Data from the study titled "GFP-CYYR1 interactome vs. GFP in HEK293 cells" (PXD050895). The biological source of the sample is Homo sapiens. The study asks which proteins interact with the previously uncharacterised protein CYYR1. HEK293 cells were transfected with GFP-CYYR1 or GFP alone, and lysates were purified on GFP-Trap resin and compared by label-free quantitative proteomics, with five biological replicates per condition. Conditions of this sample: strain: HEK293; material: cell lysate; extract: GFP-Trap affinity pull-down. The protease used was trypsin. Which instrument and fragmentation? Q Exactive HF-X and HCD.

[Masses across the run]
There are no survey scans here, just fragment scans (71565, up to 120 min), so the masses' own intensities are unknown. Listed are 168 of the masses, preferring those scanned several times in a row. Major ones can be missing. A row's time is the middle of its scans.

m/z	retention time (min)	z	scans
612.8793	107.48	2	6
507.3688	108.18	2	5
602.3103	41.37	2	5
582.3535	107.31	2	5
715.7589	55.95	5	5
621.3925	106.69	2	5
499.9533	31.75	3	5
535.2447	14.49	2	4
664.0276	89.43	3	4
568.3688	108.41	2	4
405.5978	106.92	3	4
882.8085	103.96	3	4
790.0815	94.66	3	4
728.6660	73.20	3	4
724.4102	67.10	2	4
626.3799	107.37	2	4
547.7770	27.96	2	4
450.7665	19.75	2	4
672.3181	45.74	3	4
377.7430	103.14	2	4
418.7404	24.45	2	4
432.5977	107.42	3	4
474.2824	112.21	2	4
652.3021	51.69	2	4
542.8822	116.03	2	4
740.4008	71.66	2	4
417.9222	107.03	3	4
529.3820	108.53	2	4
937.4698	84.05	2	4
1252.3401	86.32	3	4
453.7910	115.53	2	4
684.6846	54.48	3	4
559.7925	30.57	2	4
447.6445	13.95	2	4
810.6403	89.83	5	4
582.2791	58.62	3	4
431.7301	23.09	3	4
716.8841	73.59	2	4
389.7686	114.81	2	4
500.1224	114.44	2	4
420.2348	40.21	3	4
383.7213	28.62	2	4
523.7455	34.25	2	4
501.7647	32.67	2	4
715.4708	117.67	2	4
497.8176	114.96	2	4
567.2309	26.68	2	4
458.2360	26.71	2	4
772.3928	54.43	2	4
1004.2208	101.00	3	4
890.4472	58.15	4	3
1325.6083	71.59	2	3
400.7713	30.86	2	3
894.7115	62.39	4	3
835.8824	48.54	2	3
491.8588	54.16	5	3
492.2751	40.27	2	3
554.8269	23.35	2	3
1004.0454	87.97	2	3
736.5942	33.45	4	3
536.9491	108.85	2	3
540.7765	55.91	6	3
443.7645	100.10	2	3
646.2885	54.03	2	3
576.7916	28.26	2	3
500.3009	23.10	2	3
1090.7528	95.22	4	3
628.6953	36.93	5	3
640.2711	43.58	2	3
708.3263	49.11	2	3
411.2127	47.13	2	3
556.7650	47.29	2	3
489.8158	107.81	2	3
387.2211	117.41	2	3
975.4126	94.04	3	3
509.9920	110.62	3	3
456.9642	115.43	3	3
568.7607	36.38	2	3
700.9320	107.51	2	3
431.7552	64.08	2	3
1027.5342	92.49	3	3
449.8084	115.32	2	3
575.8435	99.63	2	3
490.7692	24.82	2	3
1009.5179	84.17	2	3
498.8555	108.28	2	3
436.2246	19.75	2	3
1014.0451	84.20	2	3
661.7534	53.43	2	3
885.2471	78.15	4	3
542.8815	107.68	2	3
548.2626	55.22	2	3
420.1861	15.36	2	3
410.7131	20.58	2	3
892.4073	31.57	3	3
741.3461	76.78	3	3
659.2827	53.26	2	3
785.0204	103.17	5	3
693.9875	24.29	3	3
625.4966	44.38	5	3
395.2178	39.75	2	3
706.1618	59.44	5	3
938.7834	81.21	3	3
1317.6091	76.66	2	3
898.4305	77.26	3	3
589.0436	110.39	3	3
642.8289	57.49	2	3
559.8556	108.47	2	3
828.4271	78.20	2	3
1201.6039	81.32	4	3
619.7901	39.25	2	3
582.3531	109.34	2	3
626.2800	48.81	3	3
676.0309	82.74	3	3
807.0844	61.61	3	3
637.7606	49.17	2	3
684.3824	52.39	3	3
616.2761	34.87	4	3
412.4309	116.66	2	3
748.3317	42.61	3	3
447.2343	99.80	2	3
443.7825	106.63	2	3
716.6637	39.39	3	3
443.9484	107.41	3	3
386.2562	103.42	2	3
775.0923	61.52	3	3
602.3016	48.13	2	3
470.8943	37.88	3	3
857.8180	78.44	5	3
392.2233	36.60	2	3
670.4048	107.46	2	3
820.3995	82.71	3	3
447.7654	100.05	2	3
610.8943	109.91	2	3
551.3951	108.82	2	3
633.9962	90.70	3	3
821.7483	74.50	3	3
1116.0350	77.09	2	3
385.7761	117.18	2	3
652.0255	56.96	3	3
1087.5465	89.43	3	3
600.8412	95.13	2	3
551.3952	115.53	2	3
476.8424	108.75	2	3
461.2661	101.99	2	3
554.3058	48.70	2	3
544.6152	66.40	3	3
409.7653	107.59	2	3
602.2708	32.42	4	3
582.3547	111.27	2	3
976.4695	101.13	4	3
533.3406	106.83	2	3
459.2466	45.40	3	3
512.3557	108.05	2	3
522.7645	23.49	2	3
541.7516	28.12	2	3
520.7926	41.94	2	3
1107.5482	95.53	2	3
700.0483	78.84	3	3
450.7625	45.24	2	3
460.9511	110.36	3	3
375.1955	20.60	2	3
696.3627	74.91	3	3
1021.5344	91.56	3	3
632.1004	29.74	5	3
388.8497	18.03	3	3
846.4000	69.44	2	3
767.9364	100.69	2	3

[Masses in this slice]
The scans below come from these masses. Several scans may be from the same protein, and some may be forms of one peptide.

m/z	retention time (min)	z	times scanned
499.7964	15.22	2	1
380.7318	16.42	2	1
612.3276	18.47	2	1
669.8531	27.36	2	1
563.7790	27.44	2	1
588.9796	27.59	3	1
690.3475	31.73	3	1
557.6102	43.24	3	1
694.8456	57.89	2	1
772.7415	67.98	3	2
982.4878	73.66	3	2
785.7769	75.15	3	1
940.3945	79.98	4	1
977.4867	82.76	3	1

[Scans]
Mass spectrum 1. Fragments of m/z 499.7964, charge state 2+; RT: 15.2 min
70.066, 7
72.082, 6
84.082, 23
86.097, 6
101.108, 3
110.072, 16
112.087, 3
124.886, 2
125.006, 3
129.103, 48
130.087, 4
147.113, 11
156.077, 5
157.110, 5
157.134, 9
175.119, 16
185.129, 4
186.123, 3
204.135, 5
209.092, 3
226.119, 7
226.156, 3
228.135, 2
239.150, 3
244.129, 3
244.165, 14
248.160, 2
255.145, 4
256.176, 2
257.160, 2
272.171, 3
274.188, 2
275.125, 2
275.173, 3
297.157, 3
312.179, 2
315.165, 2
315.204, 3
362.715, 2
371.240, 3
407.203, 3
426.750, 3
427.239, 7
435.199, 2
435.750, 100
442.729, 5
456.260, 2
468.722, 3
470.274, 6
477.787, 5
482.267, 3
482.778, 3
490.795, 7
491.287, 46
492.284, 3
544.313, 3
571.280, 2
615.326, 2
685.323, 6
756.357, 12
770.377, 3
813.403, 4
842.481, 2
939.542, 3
Peptide: RAARPATAGK - 99%
Annotated peaks: y1 (147.113), y2 (204.135), y3 (275.173), y6 (544.313), y9 (842.481), b7^2+ (362.715), b9^2+ (426.750), y1-H2O (129.103), y1-NH3 (130.087), y2-H2O (186.123), y3-H2O (257.160), parent-H2O^2+ (490.795), parent-NH3^2+ (491.287), immonium P (70.066), immonium K-NH3 (84.082), immonium K (101.108), immonium R-NH3 (112.087)

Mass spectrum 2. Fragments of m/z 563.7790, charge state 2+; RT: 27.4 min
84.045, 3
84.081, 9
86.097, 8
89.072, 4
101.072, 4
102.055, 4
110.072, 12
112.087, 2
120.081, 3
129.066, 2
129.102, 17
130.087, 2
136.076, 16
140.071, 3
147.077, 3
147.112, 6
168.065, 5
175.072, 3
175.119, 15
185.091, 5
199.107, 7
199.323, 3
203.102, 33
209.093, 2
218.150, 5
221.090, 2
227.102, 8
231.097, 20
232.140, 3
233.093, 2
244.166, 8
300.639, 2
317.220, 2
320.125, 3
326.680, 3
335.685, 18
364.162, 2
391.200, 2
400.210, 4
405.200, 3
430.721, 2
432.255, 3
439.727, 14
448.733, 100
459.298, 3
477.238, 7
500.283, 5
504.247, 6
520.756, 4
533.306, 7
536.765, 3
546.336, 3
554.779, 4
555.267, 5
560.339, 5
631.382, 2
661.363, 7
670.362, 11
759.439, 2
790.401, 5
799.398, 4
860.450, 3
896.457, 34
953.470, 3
Peptide: TEPEHTKER - 99%
Annotated peaks: y1 (175.119), y3 (432.255), y4 (533.306), y5 (670.362), y5^2+ (335.685), y6 (799.398), y6^2+ (400.210), y7 (896.457), y7^2+ (448.733), b2 (231.097), y5-H2O^2+ (326.680), y6-H2O^2+ (391.200), y7-H2O^2+ (439.727), y8-H2O^2+ (504.247), a2 (203.102), parent-NH3^2+ (555.267), int EP-CO (199.107), int EP-H2O (209.093), int EP (227.102), int PEH (364.162), immonium E-H2O (84.045), immonium K-NH3 (84.081), immonium E (102.055), immonium H (110.072), immonium R-NH3 (112.087)

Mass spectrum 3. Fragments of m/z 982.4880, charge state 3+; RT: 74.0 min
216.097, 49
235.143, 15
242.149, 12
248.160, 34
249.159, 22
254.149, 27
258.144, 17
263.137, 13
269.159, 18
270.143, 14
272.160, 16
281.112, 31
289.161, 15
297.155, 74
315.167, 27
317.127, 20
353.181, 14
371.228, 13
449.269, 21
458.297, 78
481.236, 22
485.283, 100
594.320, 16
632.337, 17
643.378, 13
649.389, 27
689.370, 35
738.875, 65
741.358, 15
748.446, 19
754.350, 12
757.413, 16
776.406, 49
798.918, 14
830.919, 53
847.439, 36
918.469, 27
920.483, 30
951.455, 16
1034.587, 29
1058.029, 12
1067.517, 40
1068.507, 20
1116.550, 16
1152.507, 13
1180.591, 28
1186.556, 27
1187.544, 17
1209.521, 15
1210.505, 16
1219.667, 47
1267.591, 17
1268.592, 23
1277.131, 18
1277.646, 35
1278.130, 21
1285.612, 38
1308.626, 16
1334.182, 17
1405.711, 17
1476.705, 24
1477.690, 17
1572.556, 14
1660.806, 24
Peptide: MGQLGLGNQTDAVPSPAQIM(+15.99)YNGQPITK - 90%
Annotated peaks: y2 (248.160), y4 (458.297), y6 (643.378), y7 (757.413), y8 (920.483), y9 (1067.517), y10 (1180.591), y13^2+ (738.875), y15^2+ (830.919), b3 (317.127), b12 (1186.556), b13 (1285.612), y15-CH4SO^2+ (798.918), b8-NH3 (754.350), b13-H2O (1267.591), b13-NH3 (1268.592), int PAQ (297.155), int PSPA (353.181), int PSPAQ (481.236), int PSPAQI (594.320)

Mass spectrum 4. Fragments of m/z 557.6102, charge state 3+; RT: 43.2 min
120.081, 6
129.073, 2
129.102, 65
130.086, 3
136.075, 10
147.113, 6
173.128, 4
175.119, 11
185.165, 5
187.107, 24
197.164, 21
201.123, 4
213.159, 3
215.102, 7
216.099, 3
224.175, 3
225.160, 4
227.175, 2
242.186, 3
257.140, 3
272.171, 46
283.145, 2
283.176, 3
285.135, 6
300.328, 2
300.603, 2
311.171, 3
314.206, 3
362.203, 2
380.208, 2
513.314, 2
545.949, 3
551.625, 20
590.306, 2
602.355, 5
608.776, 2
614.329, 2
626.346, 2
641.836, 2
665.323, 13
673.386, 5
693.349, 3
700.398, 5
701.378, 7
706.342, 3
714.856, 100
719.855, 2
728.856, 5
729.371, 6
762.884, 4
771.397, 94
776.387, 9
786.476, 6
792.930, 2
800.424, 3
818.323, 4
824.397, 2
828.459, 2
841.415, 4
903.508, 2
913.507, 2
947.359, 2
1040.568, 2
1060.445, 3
Peptide: DVACGANHTLVLDSQK - 90%
Annotated peaks: y1 (147.113), y3 (362.203), y5 (590.306), y8 (903.508), y9 (1040.568), y12^2+ (641.836), y13^2+ (693.349), y14^2+ (728.856), b2 (215.102), y1-H2O (129.102), y1-NH3 (130.086), y14-H2O^2+ (719.855), a2 (187.107)

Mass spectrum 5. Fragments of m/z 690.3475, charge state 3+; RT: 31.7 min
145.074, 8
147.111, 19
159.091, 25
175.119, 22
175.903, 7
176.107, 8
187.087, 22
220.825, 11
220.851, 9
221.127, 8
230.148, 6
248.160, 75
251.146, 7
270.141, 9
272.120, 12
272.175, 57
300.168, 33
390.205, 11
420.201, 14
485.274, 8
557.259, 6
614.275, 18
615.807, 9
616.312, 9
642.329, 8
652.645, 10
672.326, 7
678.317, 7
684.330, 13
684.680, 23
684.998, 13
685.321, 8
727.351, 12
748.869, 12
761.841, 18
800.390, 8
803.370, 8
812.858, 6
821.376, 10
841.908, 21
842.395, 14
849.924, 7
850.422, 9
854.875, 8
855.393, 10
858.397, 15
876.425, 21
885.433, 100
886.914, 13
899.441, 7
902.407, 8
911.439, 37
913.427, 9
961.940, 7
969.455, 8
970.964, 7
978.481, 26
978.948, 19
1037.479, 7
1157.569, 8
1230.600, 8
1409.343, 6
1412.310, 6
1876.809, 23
Peptide: LWSWGRNEKGQLGHGDTK - 99%
Annotated peaks: y1 (147.111), y2 (248.160), y4 (420.201), y5 (557.259), y6 (614.275), y12^2+ (642.329), y14^2+ (748.869), y15^2+ (841.908), y16^2+ (885.433), y17^2+ (978.481), y17^3+ (652.645), b2 (300.168), b9 (1157.569), b16^2+ (911.439), b17^2+ (961.940), y2-H2O (230.148), y16-H2O^2+ (876.425), y17-H2O^2+ (969.455), a2 (272.175), parent-H2O^3+ (684.330), parent-NH3^3+ (684.680), immonium W (159.091)

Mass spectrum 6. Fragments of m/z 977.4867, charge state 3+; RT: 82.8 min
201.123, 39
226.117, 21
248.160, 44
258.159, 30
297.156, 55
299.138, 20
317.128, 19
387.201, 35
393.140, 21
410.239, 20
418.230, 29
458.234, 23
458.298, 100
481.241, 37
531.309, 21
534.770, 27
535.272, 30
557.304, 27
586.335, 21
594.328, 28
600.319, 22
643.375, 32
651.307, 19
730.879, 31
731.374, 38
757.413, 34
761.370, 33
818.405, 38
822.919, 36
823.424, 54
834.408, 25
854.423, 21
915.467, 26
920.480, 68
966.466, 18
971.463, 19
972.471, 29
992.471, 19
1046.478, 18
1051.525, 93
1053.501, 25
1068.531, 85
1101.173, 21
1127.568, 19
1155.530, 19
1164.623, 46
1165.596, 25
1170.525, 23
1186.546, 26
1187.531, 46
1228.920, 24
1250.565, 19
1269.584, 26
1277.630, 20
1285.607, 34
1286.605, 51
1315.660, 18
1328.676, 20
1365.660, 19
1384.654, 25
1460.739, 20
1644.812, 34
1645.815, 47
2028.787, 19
Peptide: MGQLGLGNQ(+0.98)TDAVPSPAQIMYNGQPITK - 35%; else MGQLGLGN(+0.98)QTDAVPSPAQIMYNGQPITK - 30%; else MGQLGLGNQTDAVPSPAQIMYNGQPITK selected as M+1 - 10%; else MGQLGLGNQTDAVPSPAQ(+0.98)IMYNGQPITK - 5%
Annotated peaks (top candidate): y2 (248.160), y4 (458.298), y6 (643.375), y7 (757.413), y8 (920.480), y9 (1051.525), y10 (1164.623), y13 (1460.739), y13^2+ (730.879), y15 (1644.812), y15^2+ (822.919), b3 (317.128), b6 (600.319), b12 (1187.531), b13 (1286.605), b12-NH3 (1170.525), b13-NH3 (1269.584), b14-H2O (1365.660), parent-H2O^3+ (971.463), int PAQ (297.156), int PAQI (410.239), int PSPAQ (481.241), y15^2+ M+1 (823.424), y15 M+1 (1645.815)

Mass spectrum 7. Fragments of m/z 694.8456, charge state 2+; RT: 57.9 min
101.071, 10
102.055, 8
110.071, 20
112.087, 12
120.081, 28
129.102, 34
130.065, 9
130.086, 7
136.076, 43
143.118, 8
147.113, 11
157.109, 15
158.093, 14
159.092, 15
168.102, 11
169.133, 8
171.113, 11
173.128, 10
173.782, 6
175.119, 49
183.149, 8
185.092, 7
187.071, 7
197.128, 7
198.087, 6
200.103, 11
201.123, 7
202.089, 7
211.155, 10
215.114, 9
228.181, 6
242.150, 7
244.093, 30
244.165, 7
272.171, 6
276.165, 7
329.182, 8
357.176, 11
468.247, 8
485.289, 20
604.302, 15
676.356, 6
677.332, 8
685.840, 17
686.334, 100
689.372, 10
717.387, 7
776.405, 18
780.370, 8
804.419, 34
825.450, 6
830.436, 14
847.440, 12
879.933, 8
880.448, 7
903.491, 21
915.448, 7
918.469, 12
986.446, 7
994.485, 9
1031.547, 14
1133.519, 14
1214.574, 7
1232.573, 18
Peptide: RVFSWGFGGYGR - 99%
Annotated peaks: y1 (175.119), y7^2+ (357.176), y9 (986.446), y10 (1133.519), y11 (1232.573), b5 (676.356), b7 (880.448), b9 (994.485), b11 (1214.574), y1-H2O (157.109), y1-NH3 (158.093), y2-NH3 (215.114), a2 (228.181), parent-H2O^2+ (685.840), parent-NH3^2+ (686.334), immonium R-NH3 (112.087), immonium F (120.081), immonium Y (136.076), immonium W (159.092)

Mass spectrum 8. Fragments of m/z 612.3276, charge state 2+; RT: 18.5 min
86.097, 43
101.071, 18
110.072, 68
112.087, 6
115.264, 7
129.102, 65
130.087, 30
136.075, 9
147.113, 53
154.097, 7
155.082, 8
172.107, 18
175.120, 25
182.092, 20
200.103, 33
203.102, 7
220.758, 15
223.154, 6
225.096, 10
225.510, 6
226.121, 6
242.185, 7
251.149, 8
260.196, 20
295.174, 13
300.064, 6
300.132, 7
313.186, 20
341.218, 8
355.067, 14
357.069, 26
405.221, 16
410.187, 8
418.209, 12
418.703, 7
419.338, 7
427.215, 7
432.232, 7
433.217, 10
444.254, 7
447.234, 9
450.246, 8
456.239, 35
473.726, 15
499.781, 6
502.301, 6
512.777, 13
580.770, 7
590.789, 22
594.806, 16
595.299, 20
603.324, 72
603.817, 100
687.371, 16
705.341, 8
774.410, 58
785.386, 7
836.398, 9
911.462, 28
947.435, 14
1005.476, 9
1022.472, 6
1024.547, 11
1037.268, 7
Peptide: QALHSGQNQLK - 99%
Annotated peaks: y1 (147.113), y2 (260.196), y4 (502.301), y6 (687.371), y7 (774.410), y8 (911.462), y8^2+ (456.239), y9 (1024.547), y9^2+ (512.777), b2 (200.103), b3 (313.186), b4 (450.246), b8 (836.398), b8^2+ (418.703), y1-H2O (129.102), y1-NH3 (130.087), y2-H2O (242.185), y8-H2O^2+ (447.234), b2-H2O (182.092), b3-H2O (295.174), b4-H2O (432.232), b4-NH3 (433.217), b7-NH3 (705.341), b8-NH3^2+ (410.187), b9-NH3 (947.435), b9-H2O^2+ (473.726), a1 (101.071), a2 (172.107), parent-H2O^2+ (603.324), parent-NH3^2+ (603.817), int LH-CO (223.154), int HS (225.096), int LH (251.149), int GQN (300.132), immonium L/I (86.097), immonium H (110.072)

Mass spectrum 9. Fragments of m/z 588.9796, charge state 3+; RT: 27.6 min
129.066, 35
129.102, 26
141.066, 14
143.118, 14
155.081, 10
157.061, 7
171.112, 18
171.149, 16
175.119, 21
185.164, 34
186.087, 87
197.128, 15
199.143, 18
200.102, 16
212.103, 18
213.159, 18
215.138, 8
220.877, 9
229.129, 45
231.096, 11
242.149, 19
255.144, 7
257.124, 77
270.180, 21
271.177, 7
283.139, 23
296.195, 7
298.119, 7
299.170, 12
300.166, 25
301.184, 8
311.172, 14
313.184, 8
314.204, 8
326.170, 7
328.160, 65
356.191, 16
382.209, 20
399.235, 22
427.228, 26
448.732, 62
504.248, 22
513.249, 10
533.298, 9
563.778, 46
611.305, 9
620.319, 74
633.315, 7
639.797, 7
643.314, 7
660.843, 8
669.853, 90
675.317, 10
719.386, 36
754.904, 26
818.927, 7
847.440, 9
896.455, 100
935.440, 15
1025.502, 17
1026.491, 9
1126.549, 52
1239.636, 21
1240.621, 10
Relative to scan 2, the neutral mass is about 638.37 Da heavier. Shared peaks include that scan's y1, y4, y7 and y7^2+. Shifted by that mass, divided by the ion's charge: that scan's y6^2+ to 719.386 (y12^2+ here).
Peptide: AGGAAVVITEPEHTKER - 99%
Annotated peaks: y1 (175.119), y4 (533.298), y7 (896.455), y7^2+ (448.732), y8 (1025.502), y8^2+ (513.249), y9 (1126.549), y9^2+ (563.778), y10 (1239.636), y10^2+ (620.319), y11^2+ (669.853), y12^2+ (719.386), y13^2+ (754.904), y15^2+ (818.927), y16^2+ (847.440), b2 (129.066), b3 (186.087), b4 (257.124), b5 (328.160), b6 (427.228), y8-H2O^2+ (504.248), y11-H2O^2+ (660.843), a4 (229.129), a5 (300.166), a6 (399.235), int AV-CO (143.118), int AV (171.112), int VV-CO (171.149), int VI-CO (185.164), int IT-H2O (197.128), int VV (199.143), int GAA (200.102), int VI (213.159), int IT (215.138), int TE (231.096), int AAV (242.149), int AVV (270.180), int VIT-H2O (296.195), int GAAV (299.170), int VIT (314.204)

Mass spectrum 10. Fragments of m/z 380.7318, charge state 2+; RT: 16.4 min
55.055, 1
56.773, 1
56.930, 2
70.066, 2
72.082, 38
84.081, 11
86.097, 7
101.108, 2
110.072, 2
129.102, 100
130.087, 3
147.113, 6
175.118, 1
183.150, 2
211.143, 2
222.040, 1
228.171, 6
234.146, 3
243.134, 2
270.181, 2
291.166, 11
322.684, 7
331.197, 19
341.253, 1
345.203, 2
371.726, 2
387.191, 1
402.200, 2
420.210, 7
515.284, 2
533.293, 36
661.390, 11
Peptide: VKLEGSK - 99%
Annotated peaks: y1 (147.113), y2 (234.146), y3 (291.166), y4 (420.210), y5 (533.293), y6 (661.390), y6^2+ (331.197), b2 (228.171), b3 (341.253), y1-H2O (129.102), y1-NH3 (130.087), y4-H2O (402.200), y5-H2O (515.284), y6-NH3^2+ (322.684), b2-NH3 (211.143), parent-H2O^2+ (371.726), int LE (243.134), int LEGS (387.191), immonium V (72.082), immonium K-NH3 (84.081), immonium L/I (86.097), immonium K (101.108)

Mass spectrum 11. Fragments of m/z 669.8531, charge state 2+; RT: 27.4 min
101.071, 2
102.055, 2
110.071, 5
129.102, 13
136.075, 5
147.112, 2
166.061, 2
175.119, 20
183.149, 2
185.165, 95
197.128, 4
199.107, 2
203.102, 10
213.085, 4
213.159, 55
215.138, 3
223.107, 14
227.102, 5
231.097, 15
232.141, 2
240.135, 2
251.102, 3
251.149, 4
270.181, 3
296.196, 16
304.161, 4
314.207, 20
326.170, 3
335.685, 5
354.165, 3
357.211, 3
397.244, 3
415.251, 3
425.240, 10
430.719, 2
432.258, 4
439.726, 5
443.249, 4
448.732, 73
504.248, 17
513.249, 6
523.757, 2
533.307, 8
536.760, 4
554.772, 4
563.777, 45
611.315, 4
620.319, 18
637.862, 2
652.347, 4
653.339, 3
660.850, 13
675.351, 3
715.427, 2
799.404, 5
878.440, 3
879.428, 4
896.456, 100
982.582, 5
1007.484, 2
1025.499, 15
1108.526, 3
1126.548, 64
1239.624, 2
Relative to scan 2, this peptide measures about 212.15 Da heavier. Recurring here: scan 2's y1, y3, y4, y5^2+, y6, y7 and y7^2+. Shifted by that mass: that scan's b2 to 443.249 (b4 here).
Peptide: VITEPEHTKER - 99%
Annotated peaks: y1 (175.119), y2 (304.161), y3 (432.258), y4 (533.307), y5^2+ (335.685), y6 (799.404), y7 (896.456), y7^2+ (448.732), y8 (1025.499), y8^2+ (513.249), y9 (1126.548), y9^2+ (563.777), y10 (1239.624), y10^2+ (620.319), b2 (213.159), b3 (314.207), b4 (443.249), y5-H2O (652.347), y5-NH3 (653.339), y7-H2O (878.440), y7-NH3 (879.428), y7-H2O^2+ (439.726), y8-H2O (1007.484), y8-H2O^2+ (504.248), y9-H2O^2+ (554.772), y10-H2O^2+ (611.315), b3-H2O (296.196), b4-H2O (425.240), a2 (185.165), a4 (415.251), parent-H2O^2+ (660.850), int IT-H2O (197.128), int EP-CO (199.107), int TE-CO (203.102), int TE-H2O (213.085), int IT (215.138), int EP (227.102), int TE (231.097), immonium E (102.055), immonium H (110.071)

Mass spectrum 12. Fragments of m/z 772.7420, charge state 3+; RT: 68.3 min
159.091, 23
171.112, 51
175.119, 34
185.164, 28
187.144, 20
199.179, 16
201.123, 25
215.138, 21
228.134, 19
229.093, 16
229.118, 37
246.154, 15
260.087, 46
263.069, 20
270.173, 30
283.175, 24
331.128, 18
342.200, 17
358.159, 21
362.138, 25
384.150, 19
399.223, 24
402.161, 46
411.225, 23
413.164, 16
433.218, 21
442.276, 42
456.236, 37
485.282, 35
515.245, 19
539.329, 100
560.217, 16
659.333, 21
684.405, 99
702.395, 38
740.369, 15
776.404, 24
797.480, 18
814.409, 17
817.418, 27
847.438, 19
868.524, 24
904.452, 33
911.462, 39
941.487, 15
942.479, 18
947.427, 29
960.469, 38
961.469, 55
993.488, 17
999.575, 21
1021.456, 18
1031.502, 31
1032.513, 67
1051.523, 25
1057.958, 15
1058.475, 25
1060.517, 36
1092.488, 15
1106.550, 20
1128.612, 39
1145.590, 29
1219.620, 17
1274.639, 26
Peptide: (-17.03)-QALHSGQNQLKEMAIPVLEAR - 99%
Annotated peaks: y1 (175.119), y2 (246.154), y6 (684.405), y7 (797.480), y8 (868.524), y9 (999.575), y10 (1128.612), b4 (433.218), b9 (947.427), b10 (1060.517), b12^2+ (659.333)

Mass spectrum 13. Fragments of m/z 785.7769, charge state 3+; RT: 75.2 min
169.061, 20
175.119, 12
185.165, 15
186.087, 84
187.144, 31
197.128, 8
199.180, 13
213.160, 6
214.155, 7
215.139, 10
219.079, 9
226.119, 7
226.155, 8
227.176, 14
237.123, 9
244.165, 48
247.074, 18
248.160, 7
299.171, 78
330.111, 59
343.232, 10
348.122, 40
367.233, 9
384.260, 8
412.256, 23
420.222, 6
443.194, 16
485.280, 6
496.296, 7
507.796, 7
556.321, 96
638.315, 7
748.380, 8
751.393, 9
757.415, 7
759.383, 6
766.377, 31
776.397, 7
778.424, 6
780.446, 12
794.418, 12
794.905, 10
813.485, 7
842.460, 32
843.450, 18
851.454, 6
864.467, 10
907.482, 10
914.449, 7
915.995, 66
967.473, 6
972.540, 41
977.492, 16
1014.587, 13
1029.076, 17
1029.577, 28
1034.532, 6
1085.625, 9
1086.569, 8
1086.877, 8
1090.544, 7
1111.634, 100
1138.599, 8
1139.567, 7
Peptide: GQLLIFGATNWDLIGRKEVPK - 90%
Annotated peaks: y2 (244.165), y3 (343.232), y7 (813.485), y13^2+ (778.424), y15^2+ (842.460), y16^2+ (915.995), y17^2+ (972.540), y18^2+ (1029.076), y19^2+ (1085.625), b2 (186.087), b3 (299.171), b4 (412.256), y2-H2O (226.155), y16-NH3^2+ (907.482), b2-NH3 (169.061), a4 (384.260), y18^2+ M+1 (1029.577)

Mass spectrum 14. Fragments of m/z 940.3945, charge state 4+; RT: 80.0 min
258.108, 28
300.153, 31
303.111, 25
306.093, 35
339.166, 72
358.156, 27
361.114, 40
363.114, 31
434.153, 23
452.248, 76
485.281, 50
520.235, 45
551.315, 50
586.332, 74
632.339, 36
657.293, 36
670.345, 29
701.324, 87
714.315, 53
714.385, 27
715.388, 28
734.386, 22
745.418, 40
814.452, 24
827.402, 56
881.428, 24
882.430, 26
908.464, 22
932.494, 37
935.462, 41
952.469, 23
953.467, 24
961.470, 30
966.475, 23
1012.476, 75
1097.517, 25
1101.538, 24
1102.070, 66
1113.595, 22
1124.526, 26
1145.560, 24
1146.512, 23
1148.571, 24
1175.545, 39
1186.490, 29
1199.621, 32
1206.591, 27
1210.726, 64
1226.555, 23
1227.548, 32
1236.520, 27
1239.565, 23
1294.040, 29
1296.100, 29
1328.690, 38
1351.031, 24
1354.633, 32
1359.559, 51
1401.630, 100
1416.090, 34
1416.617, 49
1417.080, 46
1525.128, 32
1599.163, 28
Peptide: MACGAEFSMIM(+15.99)D(-18.01)CKGNLYSFGCPEYGQLGHNSDGK - 10%; else MACGAEFSMIM(+15.99)DCKGNLYS(-18.01)FGCPEYGQLGHNSDGK - 10%; else MACGAEFSM(+15.99)IMD(-18.01)CKGNLYSFGCPEYGQLGHNSDGK - 5%; else MACGAEFS(-18.01)MIM(+15.99)DCKGNLYSFGCPEYGQLGHNSDGK - 5%
Positional isomers that this scan does not fully resolve.
Annotated peaks (top candidate): y5 (520.235), y6 (657.293), y7 (714.315), y8 (827.402), y10 (1012.476), y11 (1175.545), y13 (1401.630), y13^2+ (701.324), y25^2+ (1359.559), y26^2+ (1416.090), y28^2+ (1525.128), b3 (306.093), b4 (363.114), b5 (434.153), int GAE (258.108), int ACGA (303.111), int CGAE (361.114)

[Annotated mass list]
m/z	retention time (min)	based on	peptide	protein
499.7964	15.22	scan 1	RAARPATAGK	RCC2
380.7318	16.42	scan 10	VKLEGSK	RCC2
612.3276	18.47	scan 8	QALHSGQNQLK	ALDH18A1
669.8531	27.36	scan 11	VITEPEHTKER	RCC2
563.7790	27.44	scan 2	TEPEHTKER	RCC2
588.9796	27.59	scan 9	AGGAAVVITEPEHTKER	RCC2
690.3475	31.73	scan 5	LWSWGRNEKGQLGHGDTK	RCC2
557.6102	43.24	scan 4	DVACGANHTLVLDSQK	RCC2
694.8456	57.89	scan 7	RVFSWGFGGYGR	RCC2
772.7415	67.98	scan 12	(-17.03)-QALHSGQNQLKEMAIPVLEAR	ALDH18A1
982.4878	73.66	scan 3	MGQLGLGNQTDAVPSPAQIM(+15.99)YNGQPITK	RCC2
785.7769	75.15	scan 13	GQLLIFGATNWDLIGRKEVPK	RCC2
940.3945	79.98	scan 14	MACGAEFSMIM(+15.99)D(-18.01)CKGNLYSFGCPEYGQLGHNSDGK (only a guess)	RCC2, if the peptide is right
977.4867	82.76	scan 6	MGQLGLGNQ(+0.98)TDAVPSPAQIMYNGQPITK (modification uncertain)	RCC2

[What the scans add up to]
- Scans 1, 2, 3, 4, 5, 6, 7, 9, 10, 11 and 13: 10 peptides of Protein RCC2 (RCC2, Q9P258). These scans cover residues 68-101, 104-124, 171-188, 231-258 and 334-361 of its 522 residues. Scan 14 may belong here too.
- Scans 8 and 12: 2 peptides of Delta-1-pyrroline-5-carboxylate synthase (ALDH18A1, P54886). These scans cover residues 139-159 of its 795 residues.